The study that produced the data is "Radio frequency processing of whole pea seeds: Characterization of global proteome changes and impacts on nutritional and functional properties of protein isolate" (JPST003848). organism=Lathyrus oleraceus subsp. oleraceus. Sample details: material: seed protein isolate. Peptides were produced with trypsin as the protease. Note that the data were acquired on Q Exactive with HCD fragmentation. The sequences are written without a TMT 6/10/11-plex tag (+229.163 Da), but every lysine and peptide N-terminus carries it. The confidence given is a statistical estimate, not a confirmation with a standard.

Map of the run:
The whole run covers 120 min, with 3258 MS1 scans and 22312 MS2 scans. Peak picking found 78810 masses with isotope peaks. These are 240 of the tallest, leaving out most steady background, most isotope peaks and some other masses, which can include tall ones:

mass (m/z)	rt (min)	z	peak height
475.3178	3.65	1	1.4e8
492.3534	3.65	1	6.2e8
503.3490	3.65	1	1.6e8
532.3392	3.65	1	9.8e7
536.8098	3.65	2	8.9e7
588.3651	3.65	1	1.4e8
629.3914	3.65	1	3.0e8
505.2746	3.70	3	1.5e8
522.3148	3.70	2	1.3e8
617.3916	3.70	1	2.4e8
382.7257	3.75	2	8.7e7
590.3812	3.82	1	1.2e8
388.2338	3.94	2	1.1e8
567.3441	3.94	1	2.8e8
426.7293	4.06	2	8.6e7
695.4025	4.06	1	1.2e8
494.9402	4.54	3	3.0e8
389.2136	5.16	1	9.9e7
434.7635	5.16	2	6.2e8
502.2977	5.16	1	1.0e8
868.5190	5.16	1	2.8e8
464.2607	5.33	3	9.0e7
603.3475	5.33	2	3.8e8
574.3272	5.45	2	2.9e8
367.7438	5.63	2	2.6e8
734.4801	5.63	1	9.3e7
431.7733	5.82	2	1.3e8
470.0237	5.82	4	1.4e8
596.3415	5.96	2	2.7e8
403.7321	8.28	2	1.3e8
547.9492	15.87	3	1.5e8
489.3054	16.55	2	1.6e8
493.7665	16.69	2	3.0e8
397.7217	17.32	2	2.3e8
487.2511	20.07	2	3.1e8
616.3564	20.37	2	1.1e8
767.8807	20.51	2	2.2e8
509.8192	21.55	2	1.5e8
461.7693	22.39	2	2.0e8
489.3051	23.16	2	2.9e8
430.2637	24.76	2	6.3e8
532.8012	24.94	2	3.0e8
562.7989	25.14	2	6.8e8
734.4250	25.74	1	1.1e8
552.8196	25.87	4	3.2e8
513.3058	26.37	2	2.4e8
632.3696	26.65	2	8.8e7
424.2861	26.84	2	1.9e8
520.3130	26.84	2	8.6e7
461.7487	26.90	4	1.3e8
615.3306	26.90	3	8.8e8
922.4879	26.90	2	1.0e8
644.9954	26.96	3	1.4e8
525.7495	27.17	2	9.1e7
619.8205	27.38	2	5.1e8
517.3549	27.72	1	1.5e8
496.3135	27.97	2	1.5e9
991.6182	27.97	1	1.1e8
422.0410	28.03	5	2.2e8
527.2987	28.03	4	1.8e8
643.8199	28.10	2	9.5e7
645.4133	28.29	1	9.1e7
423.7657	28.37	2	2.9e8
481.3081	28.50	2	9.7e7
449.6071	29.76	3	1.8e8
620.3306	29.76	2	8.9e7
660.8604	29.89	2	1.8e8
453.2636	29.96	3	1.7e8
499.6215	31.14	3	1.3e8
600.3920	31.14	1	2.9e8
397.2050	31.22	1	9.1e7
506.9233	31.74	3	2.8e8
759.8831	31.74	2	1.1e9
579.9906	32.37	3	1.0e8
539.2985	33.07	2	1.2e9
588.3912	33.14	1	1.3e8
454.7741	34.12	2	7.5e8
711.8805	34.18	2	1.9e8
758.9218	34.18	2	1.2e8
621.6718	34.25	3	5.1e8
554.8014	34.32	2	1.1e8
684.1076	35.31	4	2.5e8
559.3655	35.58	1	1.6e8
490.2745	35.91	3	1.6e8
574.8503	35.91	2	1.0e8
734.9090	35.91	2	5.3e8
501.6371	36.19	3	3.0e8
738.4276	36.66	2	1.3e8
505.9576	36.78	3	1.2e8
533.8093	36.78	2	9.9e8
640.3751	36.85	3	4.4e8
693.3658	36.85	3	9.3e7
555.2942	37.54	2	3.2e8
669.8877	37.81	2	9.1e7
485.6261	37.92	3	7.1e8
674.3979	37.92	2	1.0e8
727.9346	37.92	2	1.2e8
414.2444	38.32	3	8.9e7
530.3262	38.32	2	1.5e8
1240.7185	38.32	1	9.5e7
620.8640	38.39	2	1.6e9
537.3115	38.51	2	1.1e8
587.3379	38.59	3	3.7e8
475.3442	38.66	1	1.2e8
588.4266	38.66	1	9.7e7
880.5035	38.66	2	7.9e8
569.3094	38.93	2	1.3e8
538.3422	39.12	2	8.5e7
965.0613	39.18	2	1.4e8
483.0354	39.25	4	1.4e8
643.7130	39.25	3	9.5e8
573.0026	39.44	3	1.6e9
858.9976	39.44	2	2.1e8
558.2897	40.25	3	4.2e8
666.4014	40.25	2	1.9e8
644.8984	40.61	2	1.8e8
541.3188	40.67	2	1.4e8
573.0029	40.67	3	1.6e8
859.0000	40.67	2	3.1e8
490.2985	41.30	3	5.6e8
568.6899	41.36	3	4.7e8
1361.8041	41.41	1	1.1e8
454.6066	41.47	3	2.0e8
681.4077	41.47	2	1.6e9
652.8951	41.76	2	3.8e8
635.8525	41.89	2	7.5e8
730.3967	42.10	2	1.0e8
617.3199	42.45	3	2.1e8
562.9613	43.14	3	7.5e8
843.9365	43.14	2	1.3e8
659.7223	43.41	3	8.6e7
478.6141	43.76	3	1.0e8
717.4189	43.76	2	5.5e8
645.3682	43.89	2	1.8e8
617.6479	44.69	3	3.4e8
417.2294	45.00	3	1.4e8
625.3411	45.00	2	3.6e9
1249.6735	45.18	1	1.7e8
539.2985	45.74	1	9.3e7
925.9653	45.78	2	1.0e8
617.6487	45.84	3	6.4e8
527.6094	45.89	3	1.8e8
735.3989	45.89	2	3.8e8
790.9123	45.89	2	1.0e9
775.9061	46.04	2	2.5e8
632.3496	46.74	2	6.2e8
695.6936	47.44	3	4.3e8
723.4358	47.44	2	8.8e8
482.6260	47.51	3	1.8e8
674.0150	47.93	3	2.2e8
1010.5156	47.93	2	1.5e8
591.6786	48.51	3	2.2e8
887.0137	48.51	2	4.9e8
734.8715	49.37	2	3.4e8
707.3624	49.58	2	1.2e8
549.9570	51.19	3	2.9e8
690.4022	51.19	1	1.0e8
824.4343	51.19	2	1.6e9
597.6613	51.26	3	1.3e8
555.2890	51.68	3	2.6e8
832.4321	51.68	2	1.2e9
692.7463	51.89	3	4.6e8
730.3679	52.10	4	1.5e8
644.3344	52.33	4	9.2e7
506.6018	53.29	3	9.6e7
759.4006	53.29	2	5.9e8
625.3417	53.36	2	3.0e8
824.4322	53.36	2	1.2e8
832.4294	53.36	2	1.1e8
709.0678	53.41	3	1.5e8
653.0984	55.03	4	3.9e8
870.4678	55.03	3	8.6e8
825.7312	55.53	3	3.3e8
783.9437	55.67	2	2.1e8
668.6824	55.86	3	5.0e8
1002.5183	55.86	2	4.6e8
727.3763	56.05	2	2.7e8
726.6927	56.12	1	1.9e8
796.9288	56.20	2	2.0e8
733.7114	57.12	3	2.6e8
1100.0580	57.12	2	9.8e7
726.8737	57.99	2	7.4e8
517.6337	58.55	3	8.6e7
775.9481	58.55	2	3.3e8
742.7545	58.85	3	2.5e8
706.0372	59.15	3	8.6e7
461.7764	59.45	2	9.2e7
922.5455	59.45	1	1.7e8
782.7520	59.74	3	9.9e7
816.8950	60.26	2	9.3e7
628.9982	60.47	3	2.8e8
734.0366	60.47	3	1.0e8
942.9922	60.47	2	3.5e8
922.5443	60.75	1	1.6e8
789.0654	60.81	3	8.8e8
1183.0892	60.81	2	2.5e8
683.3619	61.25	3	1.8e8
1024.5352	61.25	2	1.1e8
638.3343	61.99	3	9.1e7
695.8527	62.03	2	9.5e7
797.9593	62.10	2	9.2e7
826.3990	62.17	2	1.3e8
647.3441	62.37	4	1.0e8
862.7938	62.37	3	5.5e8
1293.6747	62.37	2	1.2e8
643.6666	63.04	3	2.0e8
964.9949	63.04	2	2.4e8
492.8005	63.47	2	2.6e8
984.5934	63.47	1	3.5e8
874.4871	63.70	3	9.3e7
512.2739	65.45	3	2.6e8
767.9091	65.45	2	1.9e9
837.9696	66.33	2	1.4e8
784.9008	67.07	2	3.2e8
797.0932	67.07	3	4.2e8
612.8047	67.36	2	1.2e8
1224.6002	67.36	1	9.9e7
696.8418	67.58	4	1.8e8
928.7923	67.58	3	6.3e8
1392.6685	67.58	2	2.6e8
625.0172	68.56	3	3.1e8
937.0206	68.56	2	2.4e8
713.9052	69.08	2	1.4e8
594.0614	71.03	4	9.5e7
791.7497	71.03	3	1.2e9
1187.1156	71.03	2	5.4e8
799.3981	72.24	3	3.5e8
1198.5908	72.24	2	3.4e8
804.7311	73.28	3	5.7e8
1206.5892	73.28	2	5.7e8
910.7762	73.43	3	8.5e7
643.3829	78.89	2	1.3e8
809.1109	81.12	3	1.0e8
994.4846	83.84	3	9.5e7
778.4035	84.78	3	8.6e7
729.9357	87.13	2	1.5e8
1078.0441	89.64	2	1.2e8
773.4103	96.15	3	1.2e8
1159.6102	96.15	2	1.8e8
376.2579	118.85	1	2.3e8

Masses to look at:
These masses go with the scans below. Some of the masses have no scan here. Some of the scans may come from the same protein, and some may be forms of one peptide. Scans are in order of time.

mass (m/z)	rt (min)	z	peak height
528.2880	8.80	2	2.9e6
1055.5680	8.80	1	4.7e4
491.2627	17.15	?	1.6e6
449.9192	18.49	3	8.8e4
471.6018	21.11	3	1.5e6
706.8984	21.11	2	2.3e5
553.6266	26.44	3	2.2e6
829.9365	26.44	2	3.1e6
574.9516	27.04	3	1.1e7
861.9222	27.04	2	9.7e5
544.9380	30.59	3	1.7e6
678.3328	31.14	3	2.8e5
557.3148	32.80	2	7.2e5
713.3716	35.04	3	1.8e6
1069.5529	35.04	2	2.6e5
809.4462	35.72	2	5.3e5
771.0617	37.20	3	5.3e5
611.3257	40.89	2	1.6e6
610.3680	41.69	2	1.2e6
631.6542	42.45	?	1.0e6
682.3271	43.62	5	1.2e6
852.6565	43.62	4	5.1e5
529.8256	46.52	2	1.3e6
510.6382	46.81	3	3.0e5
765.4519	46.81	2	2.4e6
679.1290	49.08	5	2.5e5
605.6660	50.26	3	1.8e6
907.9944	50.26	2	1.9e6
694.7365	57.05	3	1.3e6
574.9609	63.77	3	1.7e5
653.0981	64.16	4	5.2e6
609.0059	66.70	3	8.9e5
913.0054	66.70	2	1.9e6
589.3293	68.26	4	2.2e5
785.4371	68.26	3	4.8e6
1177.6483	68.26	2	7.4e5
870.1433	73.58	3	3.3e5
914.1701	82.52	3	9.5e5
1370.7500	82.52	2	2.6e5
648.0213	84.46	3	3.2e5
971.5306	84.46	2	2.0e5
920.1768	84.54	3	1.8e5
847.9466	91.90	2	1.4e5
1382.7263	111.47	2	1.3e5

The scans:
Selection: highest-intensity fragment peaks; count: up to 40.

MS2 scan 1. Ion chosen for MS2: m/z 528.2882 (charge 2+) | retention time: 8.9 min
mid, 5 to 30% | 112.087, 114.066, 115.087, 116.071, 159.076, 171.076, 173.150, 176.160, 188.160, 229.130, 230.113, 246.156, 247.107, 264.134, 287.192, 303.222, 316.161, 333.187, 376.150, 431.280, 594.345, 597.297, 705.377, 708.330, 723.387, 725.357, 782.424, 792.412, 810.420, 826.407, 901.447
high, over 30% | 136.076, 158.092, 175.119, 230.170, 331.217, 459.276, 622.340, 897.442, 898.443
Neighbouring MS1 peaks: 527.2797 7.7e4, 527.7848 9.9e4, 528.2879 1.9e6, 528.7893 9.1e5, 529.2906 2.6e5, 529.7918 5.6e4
Proposed sequence: TQYTSAR (secure)
Matched peaks:
* 112.087 = imm R-17
* 136.076 = imm Y
* 158.092 = y_1-17
* 159.076 = int SA
* 175.119 = y_1
* 229.130 = y_2-17
* 230.170 = intact tag
* 246.156 = y_2
* 303.222 = a_1
* 316.161 = y_3-17
* 331.217 = b_1
* 333.187 = y_3
* 431.280 = a_2
* 459.276 = b_2
* 594.345 = a_3
* 597.297 = y_5
* 622.340 = b_3
* 705.377 = b_4-18
* 708.330 = y_6-17
* 723.387 = b_4
* 725.357 = y_6
* 782.424 = a_5
* 792.412 = b_5-18
* 810.420 = b_5

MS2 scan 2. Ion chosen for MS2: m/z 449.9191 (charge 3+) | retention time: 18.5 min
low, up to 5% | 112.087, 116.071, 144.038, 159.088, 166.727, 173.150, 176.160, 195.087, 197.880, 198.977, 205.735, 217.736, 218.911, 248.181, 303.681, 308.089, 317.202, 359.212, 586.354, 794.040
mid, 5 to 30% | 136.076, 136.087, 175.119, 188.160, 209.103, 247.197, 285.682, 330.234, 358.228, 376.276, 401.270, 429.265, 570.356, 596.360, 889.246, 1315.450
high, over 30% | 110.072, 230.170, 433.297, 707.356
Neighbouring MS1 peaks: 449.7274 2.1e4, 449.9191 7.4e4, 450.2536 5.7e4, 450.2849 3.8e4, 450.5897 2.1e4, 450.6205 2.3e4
Proposed sequence: QAYDAHGK (secure)
Matched peaks:
* 110.072 = imm H
* 136.076 = imm Y
* 195.087 = int HG
* 209.103 = int AH
* 230.170 = intact tag
* 285.682 = y_3^2
* 330.234 = a_1
* 358.228 = b_1
* 376.276 = y_1
* 401.270 = a_2
* 429.265 = b_2
* 433.297 = y_2
* 570.356 = y_3
* 707.356 = b_4

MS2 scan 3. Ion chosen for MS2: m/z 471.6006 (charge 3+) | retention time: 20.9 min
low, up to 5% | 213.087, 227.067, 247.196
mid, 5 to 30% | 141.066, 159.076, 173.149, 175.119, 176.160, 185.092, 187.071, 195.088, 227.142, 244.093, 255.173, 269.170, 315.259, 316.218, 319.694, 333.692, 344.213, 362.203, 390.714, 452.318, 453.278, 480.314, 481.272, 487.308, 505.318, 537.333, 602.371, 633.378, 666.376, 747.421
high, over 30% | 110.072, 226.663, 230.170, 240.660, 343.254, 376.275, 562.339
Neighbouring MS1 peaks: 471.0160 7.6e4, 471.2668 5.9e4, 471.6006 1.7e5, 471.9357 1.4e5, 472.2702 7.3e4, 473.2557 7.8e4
Proposed sequence: IHGEGGAGEK (secure)
Matched peaks:
* 110.072 = imm H
* 159.076 = int GE-28
* 187.071 = int GE
* 195.088 = int HG
* 230.170 = intact tag
* 240.660 = b_2^2
* 244.093 = int GEG
* 269.170 = b_3^2
* 315.259 = a_1
* 333.692 = b_4^2
* 343.254 = b_1
* 362.203 = b_5^2
* 376.275 = y_1
* 390.714 = b_6^2
* 452.318 = a_2
* 480.314 = b_2
* 487.308 = y_2-18
* 505.318 = y_2
* 537.333 = b_3
* 562.339 = y_3
* 633.378 = y_4
* 666.376 = b_4
* 747.421 = y_6

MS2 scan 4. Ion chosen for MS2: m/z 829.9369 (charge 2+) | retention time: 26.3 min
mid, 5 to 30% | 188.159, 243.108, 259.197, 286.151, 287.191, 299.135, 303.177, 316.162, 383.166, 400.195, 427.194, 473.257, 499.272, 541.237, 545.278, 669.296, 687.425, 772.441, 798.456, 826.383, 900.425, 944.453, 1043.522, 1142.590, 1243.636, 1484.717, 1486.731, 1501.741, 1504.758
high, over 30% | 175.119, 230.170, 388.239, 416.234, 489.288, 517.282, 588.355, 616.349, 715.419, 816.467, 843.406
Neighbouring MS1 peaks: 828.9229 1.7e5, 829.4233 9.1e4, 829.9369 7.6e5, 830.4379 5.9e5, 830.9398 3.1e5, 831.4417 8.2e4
Proposed sequence: GETVVTPSNQNQR (secure)
Matched peaks:
* 175.119 = y_1
* 230.170 = intact tag
* 243.108 = int NQ
* 259.197 = a_1
* 286.151 = y_2-17
* 287.191 = b_1
* 299.135 = int PSN
* 303.177 = y_2
* 388.239 = a_2
* 400.195 = y_3-17
* 416.234 = b_2
* 427.194 = int PSNQ
* 489.288 = a_3
* 499.272 = b_3-18
* 517.282 = b_3
* 541.237 = int PSNQN
* 545.278 = y_4
* 588.355 = a_4
* 616.349 = b_4
* 669.296 = int PSNQNQ
* 687.425 = a_5
* 715.419 = b_5
* 798.456 = b_6-18
* 816.467 = b_6
* 826.383 = y_7-17
* 843.406 = y_7
* 944.453 = y_8
* 1043.522 = y_9
* 1142.590 = y_10
* 1243.636 = y_11

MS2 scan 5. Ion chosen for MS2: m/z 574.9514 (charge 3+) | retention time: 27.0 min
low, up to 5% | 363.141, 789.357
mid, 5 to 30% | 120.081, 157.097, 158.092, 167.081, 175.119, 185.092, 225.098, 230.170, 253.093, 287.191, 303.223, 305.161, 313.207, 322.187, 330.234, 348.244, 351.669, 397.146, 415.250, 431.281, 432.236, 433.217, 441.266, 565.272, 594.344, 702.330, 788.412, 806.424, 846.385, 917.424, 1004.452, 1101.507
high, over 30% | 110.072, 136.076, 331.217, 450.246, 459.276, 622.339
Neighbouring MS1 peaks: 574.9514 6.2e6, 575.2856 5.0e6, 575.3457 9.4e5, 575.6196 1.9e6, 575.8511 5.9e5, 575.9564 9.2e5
Proposed sequence: TQYPSAGSHDQFR (secure)
Matched peaks:
* 110.072 = imm H
* 120.081 = imm F
* 136.076 = imm Y
* 157.097 = int PS-28
* 158.092 = y_1-17
* 167.081 = int PS-18
* 175.119 = y_1
* 185.092 = int PS
* 225.098 = int SH
* 230.170 = intact tag
* 253.093 = int HD
* 303.223 = a_1
* 305.161 = y_2-17
* 322.187 = y_2
* 331.217 = b_1
* 351.669 = y_5^2
* 397.146 = int GSHD
* 431.281 = a_2
* 432.236 = y_3-18
* 433.217 = y_3-17
* 441.266 = b_2-18
* 450.246 = y_3
* 459.276 = b_2
* 565.272 = y_4
* 594.344 = a_3
* 622.339 = b_3
* 702.330 = y_5
* 788.412 = b_5-18
* 789.357 = y_6
* 806.424 = b_5
* 846.385 = y_7
* 917.424 = y_8
* 1004.452 = y_9
* 1101.507 = y_10

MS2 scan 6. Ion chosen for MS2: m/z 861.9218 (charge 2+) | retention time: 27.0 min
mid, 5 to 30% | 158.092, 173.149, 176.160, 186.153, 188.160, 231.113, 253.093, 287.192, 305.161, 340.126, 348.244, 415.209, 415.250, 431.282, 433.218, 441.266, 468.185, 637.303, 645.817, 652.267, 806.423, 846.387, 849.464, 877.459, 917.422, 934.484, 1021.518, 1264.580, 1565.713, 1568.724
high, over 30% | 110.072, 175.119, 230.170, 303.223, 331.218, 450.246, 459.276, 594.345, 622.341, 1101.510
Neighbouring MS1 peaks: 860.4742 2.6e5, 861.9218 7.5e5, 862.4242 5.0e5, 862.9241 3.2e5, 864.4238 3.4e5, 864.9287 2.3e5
Same neutral mass as scan 5, in a different charge state and at about the same time. Shared peaks include scan 5's b_2, b_3, b_5, y_1, y_3, y_7, y_8 and y_10.
Proposed sequence: TQYPSAGSHDQFR (secure)
Matched peaks:
* 110.072 = imm H
* 158.092 = y_1-17
* 175.119 = y_1
* 230.170 = intact tag
* 253.093 = int HD
* 303.223 = a_1
* 305.161 = y_2-17
* 331.218 = b_1
* 340.126 = int SHD
* 431.282 = a_2
* 433.218 = y_3-17
* 441.266 = b_2-18
* 450.246 = y_3
* 459.276 = b_2
* 468.185 = int SHDQ
* 594.345 = a_3
* 622.341 = b_3
* 637.303 = b_10^2
* 806.423 = b_5
* 846.387 = y_7
* 849.464 = a_6
* 877.459 = b_6
* 917.422 = y_8
* 934.484 = b_7
* 1021.518 = b_8
* 1101.510 = y_10
* 1264.580 = y_11

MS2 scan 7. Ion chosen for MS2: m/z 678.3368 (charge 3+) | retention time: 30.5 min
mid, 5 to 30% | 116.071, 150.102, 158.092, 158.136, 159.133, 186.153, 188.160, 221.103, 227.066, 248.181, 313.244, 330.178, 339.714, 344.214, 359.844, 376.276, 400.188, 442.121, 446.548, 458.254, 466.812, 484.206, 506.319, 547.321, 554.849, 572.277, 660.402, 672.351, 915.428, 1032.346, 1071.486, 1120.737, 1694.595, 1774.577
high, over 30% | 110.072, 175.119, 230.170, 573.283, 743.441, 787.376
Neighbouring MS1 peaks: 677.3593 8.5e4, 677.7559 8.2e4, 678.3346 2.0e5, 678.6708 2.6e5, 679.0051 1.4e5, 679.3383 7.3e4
Proposed sequence: NNDVDQSSHM(ox)LTVATR (secure)
Matched peaks:
* 110.072 = imm H
* 158.092 = y_1-17
* 175.119 = y_1
* 230.170 = intact tag
* 330.178 = y_3-17
* 344.214 = b_1
* 458.254 = b_2
* 547.321 = y_5
* 573.283 = b_3
* 660.402 = y_6
* 672.351 = b_4
* 743.441 = y_7-64
* 787.376 = b_5
* 915.428 = b_6
* 1071.486 = b_8-18

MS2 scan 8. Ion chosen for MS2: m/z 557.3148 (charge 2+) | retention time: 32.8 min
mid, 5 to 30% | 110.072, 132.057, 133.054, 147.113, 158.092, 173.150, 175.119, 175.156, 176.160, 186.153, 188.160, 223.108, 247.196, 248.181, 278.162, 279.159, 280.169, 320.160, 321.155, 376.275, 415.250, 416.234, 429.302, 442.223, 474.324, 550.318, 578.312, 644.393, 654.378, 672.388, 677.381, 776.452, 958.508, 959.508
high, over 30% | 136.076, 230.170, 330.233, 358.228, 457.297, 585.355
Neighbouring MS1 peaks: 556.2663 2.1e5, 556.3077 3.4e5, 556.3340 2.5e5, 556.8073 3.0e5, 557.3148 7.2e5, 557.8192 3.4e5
Proposed sequence: QGYVVYR (secure)
Matched peaks:
* 136.076 = imm Y
* 158.092 = y_1-17
* 175.119 = y_1
* 230.170 = intact tag
* 320.160 = int GYV
* 321.155 = y_2-17
* 330.233 = a_1
* 358.228 = b_1
* 415.250 = b_2
* 550.318 = a_3
* 578.312 = b_3
* 677.381 = b_4
* 776.452 = b_5

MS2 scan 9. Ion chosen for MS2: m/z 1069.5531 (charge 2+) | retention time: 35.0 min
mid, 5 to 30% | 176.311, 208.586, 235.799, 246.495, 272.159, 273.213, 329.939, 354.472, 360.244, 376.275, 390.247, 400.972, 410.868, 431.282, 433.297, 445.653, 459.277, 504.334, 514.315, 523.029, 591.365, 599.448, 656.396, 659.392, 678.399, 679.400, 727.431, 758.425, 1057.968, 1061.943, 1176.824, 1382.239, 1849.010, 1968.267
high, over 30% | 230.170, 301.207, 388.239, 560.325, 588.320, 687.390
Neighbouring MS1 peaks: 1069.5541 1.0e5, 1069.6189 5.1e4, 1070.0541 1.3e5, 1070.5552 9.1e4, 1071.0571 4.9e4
Proposed sequence: ASAEVASGPDSTSASSAGK (secure)
Matched peaks:
* 230.170 = intact tag
* 273.213 = a_1
* 301.207 = b_1
* 360.244 = a_2
* 376.275 = y_1
* 388.239 = b_2
* 431.282 = a_3
* 433.297 = y_2
* 459.277 = b_3
* 504.334 = y_3
* 560.325 = a_4
* 588.320 = b_4
* 591.365 = y_4
* 659.392 = a_5
* 678.399 = y_5
* 687.390 = b_5
* 758.425 = b_6

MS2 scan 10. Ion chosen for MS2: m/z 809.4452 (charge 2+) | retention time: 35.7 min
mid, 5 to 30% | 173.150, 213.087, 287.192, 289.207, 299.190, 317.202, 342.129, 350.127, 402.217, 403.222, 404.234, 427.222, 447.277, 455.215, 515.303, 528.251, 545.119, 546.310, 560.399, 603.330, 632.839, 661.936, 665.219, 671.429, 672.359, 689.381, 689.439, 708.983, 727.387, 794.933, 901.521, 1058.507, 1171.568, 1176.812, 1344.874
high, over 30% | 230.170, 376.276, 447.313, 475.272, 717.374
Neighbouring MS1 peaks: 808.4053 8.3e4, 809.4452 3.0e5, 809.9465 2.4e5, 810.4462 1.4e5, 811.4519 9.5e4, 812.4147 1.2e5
Proposed sequence: SSAAGNPDEIAK (secure)
Matched peaks:
* 213.087 = int PD
* 230.170 = intact tag
* 289.207 = a_1
* 317.202 = b_1
* 342.129 = int PDE
* 376.276 = y_1
* 404.234 = b_2
* 447.277 = a_3
* 447.313 = y_2
* 455.215 = int PDEI
* 475.272 = b_3
* 546.310 = b_4
* 560.399 = y_3
* 603.330 = b_5
* 671.429 = y_4-18
* 689.381 = a_6
* 689.439 = y_4
* 717.374 = b_6
* 901.521 = y_6

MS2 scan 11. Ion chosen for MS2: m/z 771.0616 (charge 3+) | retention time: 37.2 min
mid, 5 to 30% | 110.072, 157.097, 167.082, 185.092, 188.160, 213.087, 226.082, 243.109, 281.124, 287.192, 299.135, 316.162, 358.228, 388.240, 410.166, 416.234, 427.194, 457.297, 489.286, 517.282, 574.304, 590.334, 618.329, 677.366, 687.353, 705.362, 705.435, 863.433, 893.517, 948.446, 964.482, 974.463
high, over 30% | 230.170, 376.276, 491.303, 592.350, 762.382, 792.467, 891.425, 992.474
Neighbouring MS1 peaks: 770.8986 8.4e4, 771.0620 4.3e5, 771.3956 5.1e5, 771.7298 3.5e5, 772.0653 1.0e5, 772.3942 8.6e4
Proposed sequence: GETTSGETPSNQTSLTDK (secure)
Matched peaks:
* 157.097 = int PS-28
* 167.082 = int PS-18
* 185.092 = int PS
* 230.170 = intact tag
* 243.109 = int NQ
* 281.124 = int PSN-18
* 287.192 = b_1
* 299.135 = int PSN
* 376.276 = y_1
* 388.240 = a_2
* 416.234 = b_2
* 427.194 = int PSNQ
* 489.286 = a_3
* 491.303 = y_2
* 517.282 = b_3
* 590.334 = a_4
* 592.350 = y_3
* 618.329 = b_4
* 677.366 = a_5
* 687.353 = b_5-18
* 705.362 = b_5
* 705.435 = y_4
* 762.382 = b_6
* 792.467 = y_5
* 863.433 = a_7
* 891.425 = b_7
* 893.517 = y_6
* 964.482 = a_8
* 974.463 = b_8-18
* 992.474 = b_8

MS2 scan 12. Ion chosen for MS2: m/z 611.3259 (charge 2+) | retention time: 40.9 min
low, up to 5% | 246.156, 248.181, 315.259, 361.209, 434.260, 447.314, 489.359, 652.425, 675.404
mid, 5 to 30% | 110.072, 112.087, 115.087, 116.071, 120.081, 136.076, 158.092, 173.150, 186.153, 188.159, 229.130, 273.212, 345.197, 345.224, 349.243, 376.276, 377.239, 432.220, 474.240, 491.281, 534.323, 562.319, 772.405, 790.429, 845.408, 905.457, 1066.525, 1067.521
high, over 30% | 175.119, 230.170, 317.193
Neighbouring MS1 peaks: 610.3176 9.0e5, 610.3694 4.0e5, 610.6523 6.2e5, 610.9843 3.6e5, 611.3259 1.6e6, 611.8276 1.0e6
Proposed sequence: FGGAIDDAAR (secure)
Matched peaks:
* 112.087 = imm R-17
* 120.081 = imm F
* 158.092 = y_1-17
* 175.119 = y_1
* 229.130 = y_2-17
* 230.170 = intact tag
* 246.156 = y_2
* 317.193 = y_3
* 349.243 = a_1
* 377.239 = b_1
* 432.220 = y_4
* 434.260 = b_2
* 491.281 = b_3
* 534.323 = a_4
* 562.319 = b_4
* 675.404 = b_5
* 790.429 = b_6
* 845.408 = y_9
* 905.457 = b_7

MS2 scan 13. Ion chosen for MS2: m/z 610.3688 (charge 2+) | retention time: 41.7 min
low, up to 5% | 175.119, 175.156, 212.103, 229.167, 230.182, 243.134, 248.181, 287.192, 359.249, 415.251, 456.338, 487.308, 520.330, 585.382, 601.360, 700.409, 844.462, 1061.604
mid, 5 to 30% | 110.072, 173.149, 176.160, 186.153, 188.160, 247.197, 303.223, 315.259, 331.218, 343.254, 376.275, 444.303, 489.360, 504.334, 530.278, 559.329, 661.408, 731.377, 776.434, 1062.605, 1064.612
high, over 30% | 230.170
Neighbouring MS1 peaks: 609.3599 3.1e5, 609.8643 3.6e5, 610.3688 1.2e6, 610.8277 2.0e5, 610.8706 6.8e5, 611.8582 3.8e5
Proposed sequence: TIDGDLK (secure)
Matched peaks:
* 230.170 = intact tag
* 303.223 = a_1
* 331.218 = b_1
* 359.249 = y_1-17
* 376.275 = y_1
* 444.303 = b_2
* 489.360 = y_2
* 559.329 = b_3
* 601.360 = parent-18^2
* 661.408 = y_4
* 731.377 = b_5
* 776.434 = y_5
* 844.462 = b_6

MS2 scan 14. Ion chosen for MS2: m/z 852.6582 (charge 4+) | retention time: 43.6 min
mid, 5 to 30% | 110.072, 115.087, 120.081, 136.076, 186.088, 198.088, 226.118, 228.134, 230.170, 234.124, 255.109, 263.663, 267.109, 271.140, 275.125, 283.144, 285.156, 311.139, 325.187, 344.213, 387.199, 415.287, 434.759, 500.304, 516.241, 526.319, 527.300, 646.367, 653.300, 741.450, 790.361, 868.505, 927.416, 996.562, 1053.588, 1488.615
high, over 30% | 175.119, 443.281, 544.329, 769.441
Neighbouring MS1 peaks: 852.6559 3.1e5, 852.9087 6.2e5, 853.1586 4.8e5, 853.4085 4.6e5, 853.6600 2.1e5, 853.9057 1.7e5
Proposed sequence: NVTPQVQGVNFGGTNIM(ox)GEEYHHHEPDR (probable)
Matched peaks:
* 110.072 = imm H
* 120.081 = imm F
* 136.076 = imm Y
* 175.119 = y_1
* 186.088 = int QG
* 226.118 = int PQ
* 228.134 = int QV
* 230.170 = intact tag
* 267.109 = int HE
* 271.140 = int GVN
* 275.125 = int HH
* 285.156 = int VQG
* 325.187 = int PQV
* 344.213 = b_1
* 387.199 = y_3
* 415.287 = a_2
* 443.281 = b_2
* 516.241 = y_4
* 526.319 = b_3-18
* 527.300 = b_3-17
* 544.329 = b_3
* 653.300 = y_5
* 741.450 = a_5
* 769.441 = b_5
* 790.361 = y_6
* 868.505 = b_6
* 927.416 = y_7
* 996.562 = b_7
* 1053.588 = b_8
* 1488.615 = y_12-64

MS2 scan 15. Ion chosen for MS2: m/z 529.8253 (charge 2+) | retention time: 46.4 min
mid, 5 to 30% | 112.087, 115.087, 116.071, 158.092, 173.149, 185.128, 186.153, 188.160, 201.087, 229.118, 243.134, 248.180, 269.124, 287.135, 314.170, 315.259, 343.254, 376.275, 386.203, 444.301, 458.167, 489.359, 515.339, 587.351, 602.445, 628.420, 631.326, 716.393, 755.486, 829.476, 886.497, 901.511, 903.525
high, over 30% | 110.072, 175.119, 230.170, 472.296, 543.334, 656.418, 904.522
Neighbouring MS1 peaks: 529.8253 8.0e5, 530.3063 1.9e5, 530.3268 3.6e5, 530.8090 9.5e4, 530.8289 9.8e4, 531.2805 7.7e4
Proposed sequence: LEAIVER (secure)
Matched peaks:
* 112.087 = imm R-17
* 158.092 = y_1-17
* 175.119 = y_1
* 185.128 = int AI
* 201.087 = int EA
* 229.118 = int VE
* 230.170 = intact tag
* 287.135 = y_2-17
* 314.170 = int EAI
* 315.259 = a_1
* 343.254 = b_1
* 386.203 = y_3-17
* 444.301 = a_2
* 472.296 = b_2
* 515.339 = a_3
* 543.334 = b_3
* 587.351 = y_5
* 628.420 = a_4
* 656.418 = b_4
* 716.393 = y_6
* 755.486 = b_5

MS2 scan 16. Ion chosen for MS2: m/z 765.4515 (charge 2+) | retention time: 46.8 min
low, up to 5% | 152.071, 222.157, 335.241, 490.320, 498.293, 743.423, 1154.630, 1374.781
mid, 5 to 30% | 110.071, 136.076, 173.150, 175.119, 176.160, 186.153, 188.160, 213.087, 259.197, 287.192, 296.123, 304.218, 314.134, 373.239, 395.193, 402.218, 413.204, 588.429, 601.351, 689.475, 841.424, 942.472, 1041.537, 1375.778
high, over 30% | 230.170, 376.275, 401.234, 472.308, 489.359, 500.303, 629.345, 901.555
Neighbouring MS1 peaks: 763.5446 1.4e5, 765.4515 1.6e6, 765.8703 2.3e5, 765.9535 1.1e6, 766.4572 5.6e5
Proposed sequence: GNVEPDTVLK (secure)
Matched peaks:
* 213.087 = int PD
* 230.170 = intact tag
* 259.197 = a_1
* 287.192 = b_1
* 296.123 = int PDT-18
* 314.134 = int PDT
* 373.239 = a_2
* 376.275 = y_1
* 401.234 = b_2
* 413.204 = int PDTV
* 472.308 = a_3
* 489.359 = y_2
* 500.303 = b_3
* 588.429 = y_3
* 601.351 = a_4
* 629.345 = b_4
* 689.475 = y_4
* 841.424 = b_6
* 901.555 = y_6
* 942.472 = b_7
* 1041.537 = b_8
* 1154.630 = b_9

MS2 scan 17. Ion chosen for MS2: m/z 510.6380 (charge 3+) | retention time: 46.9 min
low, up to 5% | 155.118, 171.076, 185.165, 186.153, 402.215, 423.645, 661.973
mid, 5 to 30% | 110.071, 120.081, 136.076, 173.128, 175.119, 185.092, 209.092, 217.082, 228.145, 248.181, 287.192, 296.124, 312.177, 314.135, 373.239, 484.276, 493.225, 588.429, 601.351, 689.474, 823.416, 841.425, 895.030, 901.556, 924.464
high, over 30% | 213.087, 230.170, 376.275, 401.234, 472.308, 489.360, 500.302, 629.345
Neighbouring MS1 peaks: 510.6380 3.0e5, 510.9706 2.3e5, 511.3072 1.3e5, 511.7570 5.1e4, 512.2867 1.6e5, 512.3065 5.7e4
The same neutral mass as scan 16, at another charge and at about the same time. Shared peaks include that scan's b_3, b_4, b_6, y_1, y_2, y_3, y_4 and y_6.
Proposed sequence: GNVEPDTVLK (secure)
Matched peaks:
* 185.092 = int PD-28
* 213.087 = int PD
* 217.082 = int DT
* 230.170 = intact tag
* 287.192 = b_1
* 296.124 = int PDT-18
* 314.135 = int PDT
* 373.239 = a_2
* 376.275 = y_1
* 401.234 = b_2
* 472.308 = a_3
* 489.360 = y_2
* 500.302 = b_3
* 588.429 = y_3
* 601.351 = a_4
* 629.345 = b_4
* 689.474 = y_4
* 823.416 = b_6-18
* 841.425 = b_6
* 901.556 = y_6
* 924.464 = b_7-18

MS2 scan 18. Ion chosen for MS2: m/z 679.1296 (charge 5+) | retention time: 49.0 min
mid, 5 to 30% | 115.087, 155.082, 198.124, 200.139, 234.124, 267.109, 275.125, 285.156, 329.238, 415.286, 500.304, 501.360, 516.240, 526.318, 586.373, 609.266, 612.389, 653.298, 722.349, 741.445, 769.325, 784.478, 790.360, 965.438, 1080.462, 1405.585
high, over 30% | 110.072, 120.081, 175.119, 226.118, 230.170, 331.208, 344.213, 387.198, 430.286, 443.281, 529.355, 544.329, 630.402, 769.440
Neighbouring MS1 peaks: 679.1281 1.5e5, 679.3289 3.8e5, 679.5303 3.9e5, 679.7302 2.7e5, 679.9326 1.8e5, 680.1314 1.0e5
Against scan 14, the neutral mass is about 15.99 Da lighter. Recurring here: that scan's b_2, b_3, b_5, y_1, y_3, y_4, y_5 and y_6.
Proposed sequence: NVTPQVQGVNFGGTNIMGEEYHHHEPDR (probable)
Matched peaks:
* 110.072 = imm H
* 120.081 = imm F
* 175.119 = y_1
* 198.124 = int PQ-28
* 226.118 = int PQ
* 230.170 = intact tag
* 267.109 = int HE
* 275.125 = int HH
* 285.156 = int VQG
* 344.213 = b_1
* 387.198 = y_3
* 415.286 = a_2
* 443.281 = b_2
* 516.240 = y_4
* 526.318 = b_3-18
* 544.329 = b_3
* 653.298 = y_5
* 741.445 = a_5
* 769.440 = b_5
* 790.360 = y_6
* 1405.585 = y_11

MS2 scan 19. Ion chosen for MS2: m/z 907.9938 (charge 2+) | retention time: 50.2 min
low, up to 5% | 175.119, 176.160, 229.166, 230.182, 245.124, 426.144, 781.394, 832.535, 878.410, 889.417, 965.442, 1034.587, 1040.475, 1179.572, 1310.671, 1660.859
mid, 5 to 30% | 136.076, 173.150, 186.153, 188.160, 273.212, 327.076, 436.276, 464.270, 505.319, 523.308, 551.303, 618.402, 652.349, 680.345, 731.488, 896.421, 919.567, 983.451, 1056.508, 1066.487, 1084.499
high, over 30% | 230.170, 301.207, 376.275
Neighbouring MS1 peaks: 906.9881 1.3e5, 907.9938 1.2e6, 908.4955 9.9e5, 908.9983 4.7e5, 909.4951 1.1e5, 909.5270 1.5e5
Proposed sequence: AYSETDSTILEK (secure)
Matched peaks:
* 136.076 = imm Y
* 230.170 = intact tag
* 273.212 = a_1
* 301.207 = b_1
* 376.275 = y_1
* 436.276 = a_2
* 464.270 = b_2
* 505.319 = y_2
* 523.308 = a_3
* 551.303 = b_3
* 618.402 = y_3
* 652.349 = a_4
* 680.345 = b_4
* 731.488 = y_4
* 781.394 = b_5
* 832.535 = y_5
* 878.410 = b_6-18
* 896.421 = b_6
* 919.567 = y_6
* 965.442 = b_7-18
* 983.451 = b_7
* 1034.587 = y_7
* 1056.508 = a_8
* 1066.487 = b_8-18
* 1084.499 = b_8
* 1179.572 = b_9-18
* 1310.671 = b_10

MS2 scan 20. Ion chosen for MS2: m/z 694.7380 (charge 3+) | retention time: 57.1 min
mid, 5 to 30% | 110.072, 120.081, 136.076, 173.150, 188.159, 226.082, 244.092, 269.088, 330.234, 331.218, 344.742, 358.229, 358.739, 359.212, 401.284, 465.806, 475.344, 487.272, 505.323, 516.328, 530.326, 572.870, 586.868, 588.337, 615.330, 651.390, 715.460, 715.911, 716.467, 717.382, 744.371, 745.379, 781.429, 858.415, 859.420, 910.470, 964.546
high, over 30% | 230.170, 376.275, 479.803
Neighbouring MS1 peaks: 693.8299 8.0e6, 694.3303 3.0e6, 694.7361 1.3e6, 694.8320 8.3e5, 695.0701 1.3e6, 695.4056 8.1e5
Proposed sequence: EKIETLEEFEK (secure)
Matched peaks:
* 120.081 = imm F
* 230.170 = intact tag
* 331.218 = a_1
* 358.739 = b_2^2
* 359.212 = b_1
* 376.275 = y_1
* 479.803 = b_4^2
* 505.323 = y_2
* 530.326 = b_5^2
* 586.868 = b_6^2
* 651.390 = b_7^2
* 715.911 = b_8^2
* 716.467 = b_2
* 781.429 = y_4
* 910.470 = y_5

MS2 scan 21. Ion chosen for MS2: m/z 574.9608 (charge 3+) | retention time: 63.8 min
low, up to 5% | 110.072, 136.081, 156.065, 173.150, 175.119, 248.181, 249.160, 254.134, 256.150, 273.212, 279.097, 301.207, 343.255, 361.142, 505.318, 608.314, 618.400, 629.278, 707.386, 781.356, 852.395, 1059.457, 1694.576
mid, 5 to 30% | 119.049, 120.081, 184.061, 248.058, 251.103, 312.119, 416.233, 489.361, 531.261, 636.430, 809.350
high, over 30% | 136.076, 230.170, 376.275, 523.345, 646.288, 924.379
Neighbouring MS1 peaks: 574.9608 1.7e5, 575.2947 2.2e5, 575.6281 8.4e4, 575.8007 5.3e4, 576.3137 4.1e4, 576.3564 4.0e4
Proposed sequence: ADDDYDYLFK (secure)
Matched peaks:
* 120.081 = imm F
* 136.076 = imm Y
* 230.170 = intact tag
* 251.103 = int DY-28
* 273.212 = a_1
* 279.097 = int DY
* 301.207 = b_1
* 376.275 = y_1
* 416.233 = b_2
* 523.345 = y_2
* 531.261 = b_3
* 636.430 = y_3
* 646.288 = b_4
* 781.356 = a_5
* 809.350 = b_5
* 924.379 = b_6

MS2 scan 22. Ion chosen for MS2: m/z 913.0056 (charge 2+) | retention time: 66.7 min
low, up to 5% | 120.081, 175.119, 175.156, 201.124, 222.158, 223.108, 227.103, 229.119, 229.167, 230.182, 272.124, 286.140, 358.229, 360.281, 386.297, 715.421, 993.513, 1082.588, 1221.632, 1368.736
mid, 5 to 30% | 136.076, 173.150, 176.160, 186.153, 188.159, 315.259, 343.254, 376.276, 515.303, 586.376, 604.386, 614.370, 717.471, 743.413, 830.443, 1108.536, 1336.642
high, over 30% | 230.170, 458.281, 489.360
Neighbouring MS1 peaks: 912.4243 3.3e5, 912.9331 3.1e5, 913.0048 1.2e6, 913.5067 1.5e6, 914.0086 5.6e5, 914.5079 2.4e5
Proposed sequence: LDGVESYDIDLK (secure)
Matched peaks:
* 136.076 = imm Y
* 201.124 = int VE-28
* 229.119 = int VE
* 230.170 = intact tag
* 272.124 = int DGV
* 286.140 = int GVE
* 315.259 = a_1
* 343.254 = b_1
* 376.276 = y_1
* 458.281 = b_2
* 489.360 = y_2
* 515.303 = b_3
* 586.376 = y_3-18
* 604.386 = y_3
* 614.370 = b_4
* 715.421 = a_5
* 717.471 = y_4
* 743.413 = b_5
* 830.443 = b_6
* 993.513 = b_7
* 1082.588 = y_7
* 1108.536 = b_8
* 1336.642 = b_10

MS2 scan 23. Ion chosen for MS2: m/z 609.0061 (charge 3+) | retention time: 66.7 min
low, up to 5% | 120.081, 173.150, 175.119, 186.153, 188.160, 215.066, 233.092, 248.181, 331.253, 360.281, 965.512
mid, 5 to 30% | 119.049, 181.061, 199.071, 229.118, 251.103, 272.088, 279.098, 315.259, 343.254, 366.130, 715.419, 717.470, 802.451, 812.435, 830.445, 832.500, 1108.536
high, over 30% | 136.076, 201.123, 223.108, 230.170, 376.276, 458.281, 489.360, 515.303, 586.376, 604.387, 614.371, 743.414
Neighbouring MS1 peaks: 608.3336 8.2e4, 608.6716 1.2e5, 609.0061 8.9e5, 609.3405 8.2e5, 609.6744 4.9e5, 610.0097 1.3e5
Same neutral mass as scan 22, in a different charge state and at about the same time. Shared peaks include that scan's b_4, b_5, b_6, b_8, y_1, y_2, y_3 and y_4.
Proposed sequence: LDGVESYDIDLK (secure)
Matched peaks:
* 136.076 = imm Y
* 201.123 = int VE-28
* 223.108 = int SY-28
* 229.118 = int VE
* 230.170 = intact tag
* 233.092 = int SY-18
* 251.103 = int SY
* 279.098 = int YD
* 315.259 = a_1
* 343.254 = b_1
* 366.130 = int SYD
* 376.276 = y_1
* 458.281 = b_2
* 489.360 = y_2
* 515.303 = b_3
* 586.376 = y_3-18
* 604.387 = y_3
* 614.371 = b_4
* 715.419 = a_5
* 717.470 = y_4
* 743.414 = b_5
* 802.451 = a_6
* 812.435 = b_6-18
* 830.445 = b_6
* 832.500 = y_5
* 1108.536 = b_8

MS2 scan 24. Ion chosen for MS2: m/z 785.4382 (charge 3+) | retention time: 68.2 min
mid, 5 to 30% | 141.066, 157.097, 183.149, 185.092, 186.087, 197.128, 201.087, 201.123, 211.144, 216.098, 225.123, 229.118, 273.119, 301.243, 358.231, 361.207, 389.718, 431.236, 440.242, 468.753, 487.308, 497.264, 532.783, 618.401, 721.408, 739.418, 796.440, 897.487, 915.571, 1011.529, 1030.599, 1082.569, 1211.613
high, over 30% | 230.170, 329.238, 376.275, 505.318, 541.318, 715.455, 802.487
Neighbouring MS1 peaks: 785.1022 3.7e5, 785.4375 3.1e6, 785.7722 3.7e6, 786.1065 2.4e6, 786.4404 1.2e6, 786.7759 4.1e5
Proposed sequence: VPDPTGTGGAEIDISPIEK (secure)
Matched peaks:
* 157.097 = int SP-28
* 183.149 = int PI-28
* 185.092 = int SP
* 186.087 = int GGA
* 201.087 = int AE
* 201.123 = int IS
* 211.144 = int PI
* 216.098 = int GTG
* 229.118 = int ID
* 230.170 = intact tag
* 273.119 = int GTGG
* 301.243 = a_1
* 329.238 = b_1
* 358.231 = y_4^2
* 376.275 = y_1
* 487.308 = y_2-18
* 505.318 = y_2
* 541.318 = b_3
* 618.401 = y_3
* 715.455 = y_4
* 721.408 = b_5-18
* 739.418 = b_5
* 796.440 = b_6
* 802.487 = y_5
* 897.487 = b_7
* 915.571 = y_6
* 1011.529 = b_9
* 1030.599 = y_7
* 1082.569 = b_10
* 1211.613 = b_11

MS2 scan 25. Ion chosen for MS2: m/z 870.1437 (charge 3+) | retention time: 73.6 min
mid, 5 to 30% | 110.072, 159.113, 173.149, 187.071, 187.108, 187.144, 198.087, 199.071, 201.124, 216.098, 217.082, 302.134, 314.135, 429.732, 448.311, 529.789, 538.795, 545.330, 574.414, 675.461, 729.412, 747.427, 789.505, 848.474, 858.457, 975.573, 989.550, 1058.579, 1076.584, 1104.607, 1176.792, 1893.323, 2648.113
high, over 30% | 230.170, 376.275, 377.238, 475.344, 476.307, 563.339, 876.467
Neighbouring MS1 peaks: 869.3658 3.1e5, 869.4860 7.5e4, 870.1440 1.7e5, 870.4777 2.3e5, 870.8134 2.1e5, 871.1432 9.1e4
Proposed sequence: FVSPSEISVDTIEGENTVVK (secure)
Matched peaks:
* 159.113 = int VS-28
* 187.071 = int EG
* 187.108 = int VS
* 198.087 = int NT-18
* 199.071 = int SE-18
* 201.124 = int IS
* 216.098 = int NT
* 217.082 = int SE
* 230.170 = intact tag
* 302.134 = int SVD
* 314.135 = int PSE
* 376.275 = y_1
* 377.238 = b_1
* 448.311 = a_2
* 475.344 = y_2
* 476.307 = b_2
* 545.330 = b_3-18
* 563.339 = b_3
* 574.414 = y_3
* 675.461 = y_4
* 729.412 = b_5-18
* 747.427 = b_5
* 789.505 = y_5
* 848.474 = a_6
* 858.457 = b_6-18
* 876.467 = b_6
* 975.573 = y_7
* 989.550 = b_7
* 1058.579 = b_8-18
* 1076.584 = b_8
* 1104.607 = y_8

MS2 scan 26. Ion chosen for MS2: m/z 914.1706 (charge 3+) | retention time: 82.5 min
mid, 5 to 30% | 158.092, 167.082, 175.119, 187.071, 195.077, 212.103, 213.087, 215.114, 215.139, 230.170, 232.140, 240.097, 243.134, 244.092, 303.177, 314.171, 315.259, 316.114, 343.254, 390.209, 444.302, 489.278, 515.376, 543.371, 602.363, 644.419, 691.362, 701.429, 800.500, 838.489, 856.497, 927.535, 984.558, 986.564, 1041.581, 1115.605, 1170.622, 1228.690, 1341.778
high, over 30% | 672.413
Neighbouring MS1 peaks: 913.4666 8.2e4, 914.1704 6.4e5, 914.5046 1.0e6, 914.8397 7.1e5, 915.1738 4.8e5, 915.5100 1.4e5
Proposed sequence: LTVEPSAGGEQTIIEADVVLVSAGR (secure)
Matched peaks:
* 158.092 = y_1-17
* 175.119 = y_1
* 187.071 = int GE
* 215.114 = y_2-17
* 215.139 = int TI
* 230.170 = intact tag
* 232.140 = y_2
* 243.134 = int IE
* 244.092 = int GGE
* 303.177 = y_3
* 314.171 = int IEA
* 315.259 = a_1
* 316.114 = int EAD
* 343.254 = b_1
* 390.209 = y_4
* 444.302 = b_2
* 489.278 = y_5
* 515.376 = a_3
* 543.371 = b_3
* 602.363 = y_6
* 644.419 = a_4
* 672.413 = b_4
* 701.429 = y_7
* 800.500 = y_8
* 838.489 = b_6-18
* 856.497 = b_6
* 927.535 = b_7
* 984.558 = b_8
* 986.564 = y_10
* 1041.581 = b_9
* 1115.605 = y_11
* 1170.622 = b_10
* 1228.690 = y_12
* 1341.778 = y_13

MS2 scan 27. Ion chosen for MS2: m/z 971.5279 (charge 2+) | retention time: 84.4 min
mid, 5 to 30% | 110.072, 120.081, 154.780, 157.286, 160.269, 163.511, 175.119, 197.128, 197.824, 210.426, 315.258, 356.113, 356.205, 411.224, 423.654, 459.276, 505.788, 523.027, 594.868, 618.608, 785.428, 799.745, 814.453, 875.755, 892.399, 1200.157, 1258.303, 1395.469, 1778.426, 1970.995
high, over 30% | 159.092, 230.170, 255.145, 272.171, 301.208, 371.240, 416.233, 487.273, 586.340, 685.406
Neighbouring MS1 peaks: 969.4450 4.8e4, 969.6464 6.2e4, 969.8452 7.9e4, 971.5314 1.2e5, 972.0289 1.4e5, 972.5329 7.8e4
Proposed sequence: ADAVVEITEWVEVPR (secure)
Matched peaks:
* 159.092 = imm W
* 175.119 = y_1
* 197.128 = int VP
* 230.170 = intact tag
* 255.145 = y_2-17
* 272.171 = y_2
* 301.208 = b_1
* 371.240 = y_3
* 416.233 = b_2
* 459.276 = a_3
* 487.273 = b_3
* 586.340 = b_4
* 685.406 = b_5
* 785.428 = y_6
* 814.453 = b_6

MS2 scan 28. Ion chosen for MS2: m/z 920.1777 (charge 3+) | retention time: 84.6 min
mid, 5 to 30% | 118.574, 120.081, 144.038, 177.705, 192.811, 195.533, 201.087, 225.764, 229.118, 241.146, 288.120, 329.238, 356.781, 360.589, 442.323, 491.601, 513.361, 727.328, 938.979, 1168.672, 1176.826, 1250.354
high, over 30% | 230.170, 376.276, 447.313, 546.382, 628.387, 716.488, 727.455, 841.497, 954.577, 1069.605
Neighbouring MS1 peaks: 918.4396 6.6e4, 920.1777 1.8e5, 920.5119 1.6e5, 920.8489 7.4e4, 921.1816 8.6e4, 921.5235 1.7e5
Proposed sequence: VIADVNIDVESAEIDTEGLVAK (secure)
Matched peaks:
* 201.087 = int AE
* 229.118 = int ID
* 230.170 = intact tag
* 288.120 = int ESA
* 329.238 = b_1
* 376.276 = y_1
* 442.323 = b_2
* 447.313 = y_2
* 513.361 = b_3
* 546.382 = y_3
* 628.387 = b_4
* 716.488 = y_5
* 727.455 = b_5
* 841.497 = b_6
* 954.577 = b_7
* 1069.605 = b_8
* 1168.672 = b_9

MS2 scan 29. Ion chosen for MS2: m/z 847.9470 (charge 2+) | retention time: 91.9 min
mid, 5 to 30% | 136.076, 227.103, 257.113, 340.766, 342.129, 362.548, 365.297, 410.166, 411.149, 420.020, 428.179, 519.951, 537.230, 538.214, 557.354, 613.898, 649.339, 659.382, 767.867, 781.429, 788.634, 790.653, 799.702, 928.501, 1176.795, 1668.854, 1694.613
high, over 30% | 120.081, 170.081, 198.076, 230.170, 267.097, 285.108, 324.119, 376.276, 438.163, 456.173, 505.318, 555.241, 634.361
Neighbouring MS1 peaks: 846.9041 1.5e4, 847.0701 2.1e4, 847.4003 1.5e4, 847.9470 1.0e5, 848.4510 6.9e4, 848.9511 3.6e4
Proposed sequence: unknown

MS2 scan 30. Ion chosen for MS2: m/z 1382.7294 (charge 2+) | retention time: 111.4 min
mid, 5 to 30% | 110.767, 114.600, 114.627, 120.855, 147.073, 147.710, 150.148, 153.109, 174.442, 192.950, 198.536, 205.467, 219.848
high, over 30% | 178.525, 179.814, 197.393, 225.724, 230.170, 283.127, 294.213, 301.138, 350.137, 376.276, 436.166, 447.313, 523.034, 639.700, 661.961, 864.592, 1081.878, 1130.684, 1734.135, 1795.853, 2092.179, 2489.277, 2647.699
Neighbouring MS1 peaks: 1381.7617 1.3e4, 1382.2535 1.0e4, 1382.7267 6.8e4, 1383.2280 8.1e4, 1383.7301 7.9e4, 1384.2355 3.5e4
Proposed sequence: unassigned

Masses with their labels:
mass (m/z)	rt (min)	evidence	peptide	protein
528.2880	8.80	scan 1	TQYTSAR	Low-temperature-induced 65 kDa protein (A0A9D5BIT4)
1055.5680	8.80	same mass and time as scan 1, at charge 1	TQYTSAR	Low-temperature-induced 65 kDa protein (A0A9D5BIT4)
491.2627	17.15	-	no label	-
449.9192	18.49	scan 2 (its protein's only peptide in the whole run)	QAYDAHGK	Chaperone protein dnaJ 10 (A0A9D5AVN3) (rests on one peptide)
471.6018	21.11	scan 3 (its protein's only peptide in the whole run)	IHGEGGAGEK	Uncharacterized protein (A0A9D4XW78) (rests on one peptide)
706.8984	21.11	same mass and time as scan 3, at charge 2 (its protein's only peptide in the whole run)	IHGEGGAGEK	Uncharacterized protein (A0A9D4XW78) (rests on one peptide)
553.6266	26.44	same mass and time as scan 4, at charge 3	GETVVTPSNQNQR	Low-temperature-induced 65 kDa protein (A0A9D5BIT4)
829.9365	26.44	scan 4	GETVVTPSNQNQR	Low-temperature-induced 65 kDa protein (A0A9D5BIT4)
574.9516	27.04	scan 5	TQYPSAGSHDQFR	Low-temperature-induced 65 kDa protein (A0A9D5BIT4)
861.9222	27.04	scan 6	TQYPSAGSHDQFR	Low-temperature-induced 65 kDa protein (A0A9D5BIT4)
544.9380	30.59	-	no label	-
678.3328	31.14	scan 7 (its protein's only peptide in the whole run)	NNDVDQSSHM(ox)LTVATR	Ubiquitin carboxyl-terminal hydrolase (A0A9D5AXF6) (rests on one peptide)
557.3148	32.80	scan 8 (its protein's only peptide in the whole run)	QGYVVYR	Ribosomal protein L15 (A0A9D4WQ37) (rests on one peptide)
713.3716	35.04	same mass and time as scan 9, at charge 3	ASAEVASGPDSTSASSAGK	26S proteasome non-ATPase regulatory subunit 1 homolog (A0A9D4ZTB4)
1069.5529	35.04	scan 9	ASAEVASGPDSTSASSAGK	26S proteasome non-ATPase regulatory subunit 1 homolog (A0A9D4ZTB4)
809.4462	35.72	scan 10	SSAAGNPDEIAK	PFP-BETA
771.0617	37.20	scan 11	GETTSGETPSNQTSLTDK	Low-temperature-induced 65 kDa protein (A0A9D5BIT4)
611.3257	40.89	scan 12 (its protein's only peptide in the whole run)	FGGAIDDAAR	ATP citrate synthase (A0A9D5BMQ5) (rests on one peptide)
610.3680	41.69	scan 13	TIDGDLK	PFP-BETA
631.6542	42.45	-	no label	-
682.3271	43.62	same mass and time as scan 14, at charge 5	NVTPQVQGVNFGGTNIM(ox)GEEYHHHEPDR	Low-temperature-induced 65 kDa protein (A0A9D5BIT4)
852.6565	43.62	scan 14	NVTPQVQGVNFGGTNIM(ox)GEEYHHHEPDR	Low-temperature-induced 65 kDa protein (A0A9D5BIT4)
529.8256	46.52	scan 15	LEAIVER	26S proteasome non-ATPase regulatory subunit 1 homolog (A0A9D4ZTB4)
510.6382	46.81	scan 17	GNVEPDTVLK	HMA domain-containing protein (A0A9D4WDN4)
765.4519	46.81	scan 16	GNVEPDTVLK	HMA domain-containing protein (A0A9D4WDN4)
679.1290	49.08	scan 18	NVTPQVQGVNFGGTNIMGEEYHHHEPDR	Low-temperature-induced 65 kDa protein (A0A9D5BIT4)
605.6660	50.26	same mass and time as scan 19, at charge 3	AYSETDSTILEK	protein-serine/threonine phosphatase (A0A9D4XI04)
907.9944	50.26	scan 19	AYSETDSTILEK	protein-serine/threonine phosphatase (A0A9D4XI04)
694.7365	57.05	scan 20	EKIETLEEFEK	Heat shock 70 kDa protein 17 (A0A9D4WS67)
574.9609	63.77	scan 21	ADDDYDYLFK	GTP-binding protein (Q08149)
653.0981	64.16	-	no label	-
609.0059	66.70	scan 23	LDGVESYDIDLK	HMA domain-containing protein (A0A9D4WDN4)
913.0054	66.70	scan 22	LDGVESYDIDLK	HMA domain-containing protein (A0A9D4WDN4)
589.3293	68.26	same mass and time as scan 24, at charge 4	VPDPTGTGGAEIDISPIEK	Low-temperature-induced 65 kDa protein (A0A9D5BIT4)
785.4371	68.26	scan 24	VPDPTGTGGAEIDISPIEK	Low-temperature-induced 65 kDa protein (A0A9D5BIT4)
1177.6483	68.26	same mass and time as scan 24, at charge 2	VPDPTGTGGAEIDISPIEK	Low-temperature-induced 65 kDa protein (A0A9D5BIT4)
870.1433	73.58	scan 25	FVSPSEISVDTIEGENTVVK	LPD
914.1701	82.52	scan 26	LTVEPSAGGEQTIIEADVVLVSAGR	LPD
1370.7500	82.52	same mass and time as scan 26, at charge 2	LTVEPSAGGEQTIIEADVVLVSAGR	LPD
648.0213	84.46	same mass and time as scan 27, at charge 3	ADAVVEITEWVEVPR	Heat shock 70 kDa protein 17 (A0A9D4WS67)
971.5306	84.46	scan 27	ADAVVEITEWVEVPR	Heat shock 70 kDa protein 17 (A0A9D4WS67)
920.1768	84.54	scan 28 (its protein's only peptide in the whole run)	VIADVNIDVESAEIDTEGLVAK	ACT domain-containing protein ACR (A0A9D4WHK6) (rests on one peptide)
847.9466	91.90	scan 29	no label	-
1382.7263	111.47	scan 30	no label	-

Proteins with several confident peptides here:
- Scans 1, 4, 5, 6, 11, 14, 18 and 24: 6 peptides of Low-temperature-induced 65 kDa protein (KIW84_012911, A0A9D5BIT4). These scans cover residues 96-123, 161-179, 474-486, 534-540, 670-687 and 808-820 of its 1036 residues.
- Scans 9 and 15: 2 peptides of 26S proteasome non-ATPase regulatory subunit 1 homolog (KIW84_070205, A0A9D4ZTB4). These scans cover residues 135-141 and 867-885 of its 1005 residues.
- Scans 10 and 13: 2 peptides of Pyrophosphate--fructose 6-phosphate 1-phosphotransferase subunit beta (PFP-BETA, A0A9D5BNP3). These scans cover residues 54-65 and 223-229 of its 563 residues.
- Scans 16, 17, 22 and 23: 2 peptides of HMA domain-containing protein (KIW84_064817, A0A9D4WDN4). These scans cover residues 223-234 and 242-251 of its 272 residues.
- Scans 20 and 27: 2 peptides of Heat shock 70 kDa protein 17 (KIW84_053146, A0A9D4WS67). These scans cover residues 543-557 and 679-689 of its 894 residues.
- Scans 25 and 26: 2 peptides of Dihydrolipoyl dehydrogenase, mitochondrial (LPD, P31023). These scans cover residues 151-170 and 284-308 of its 501 residues.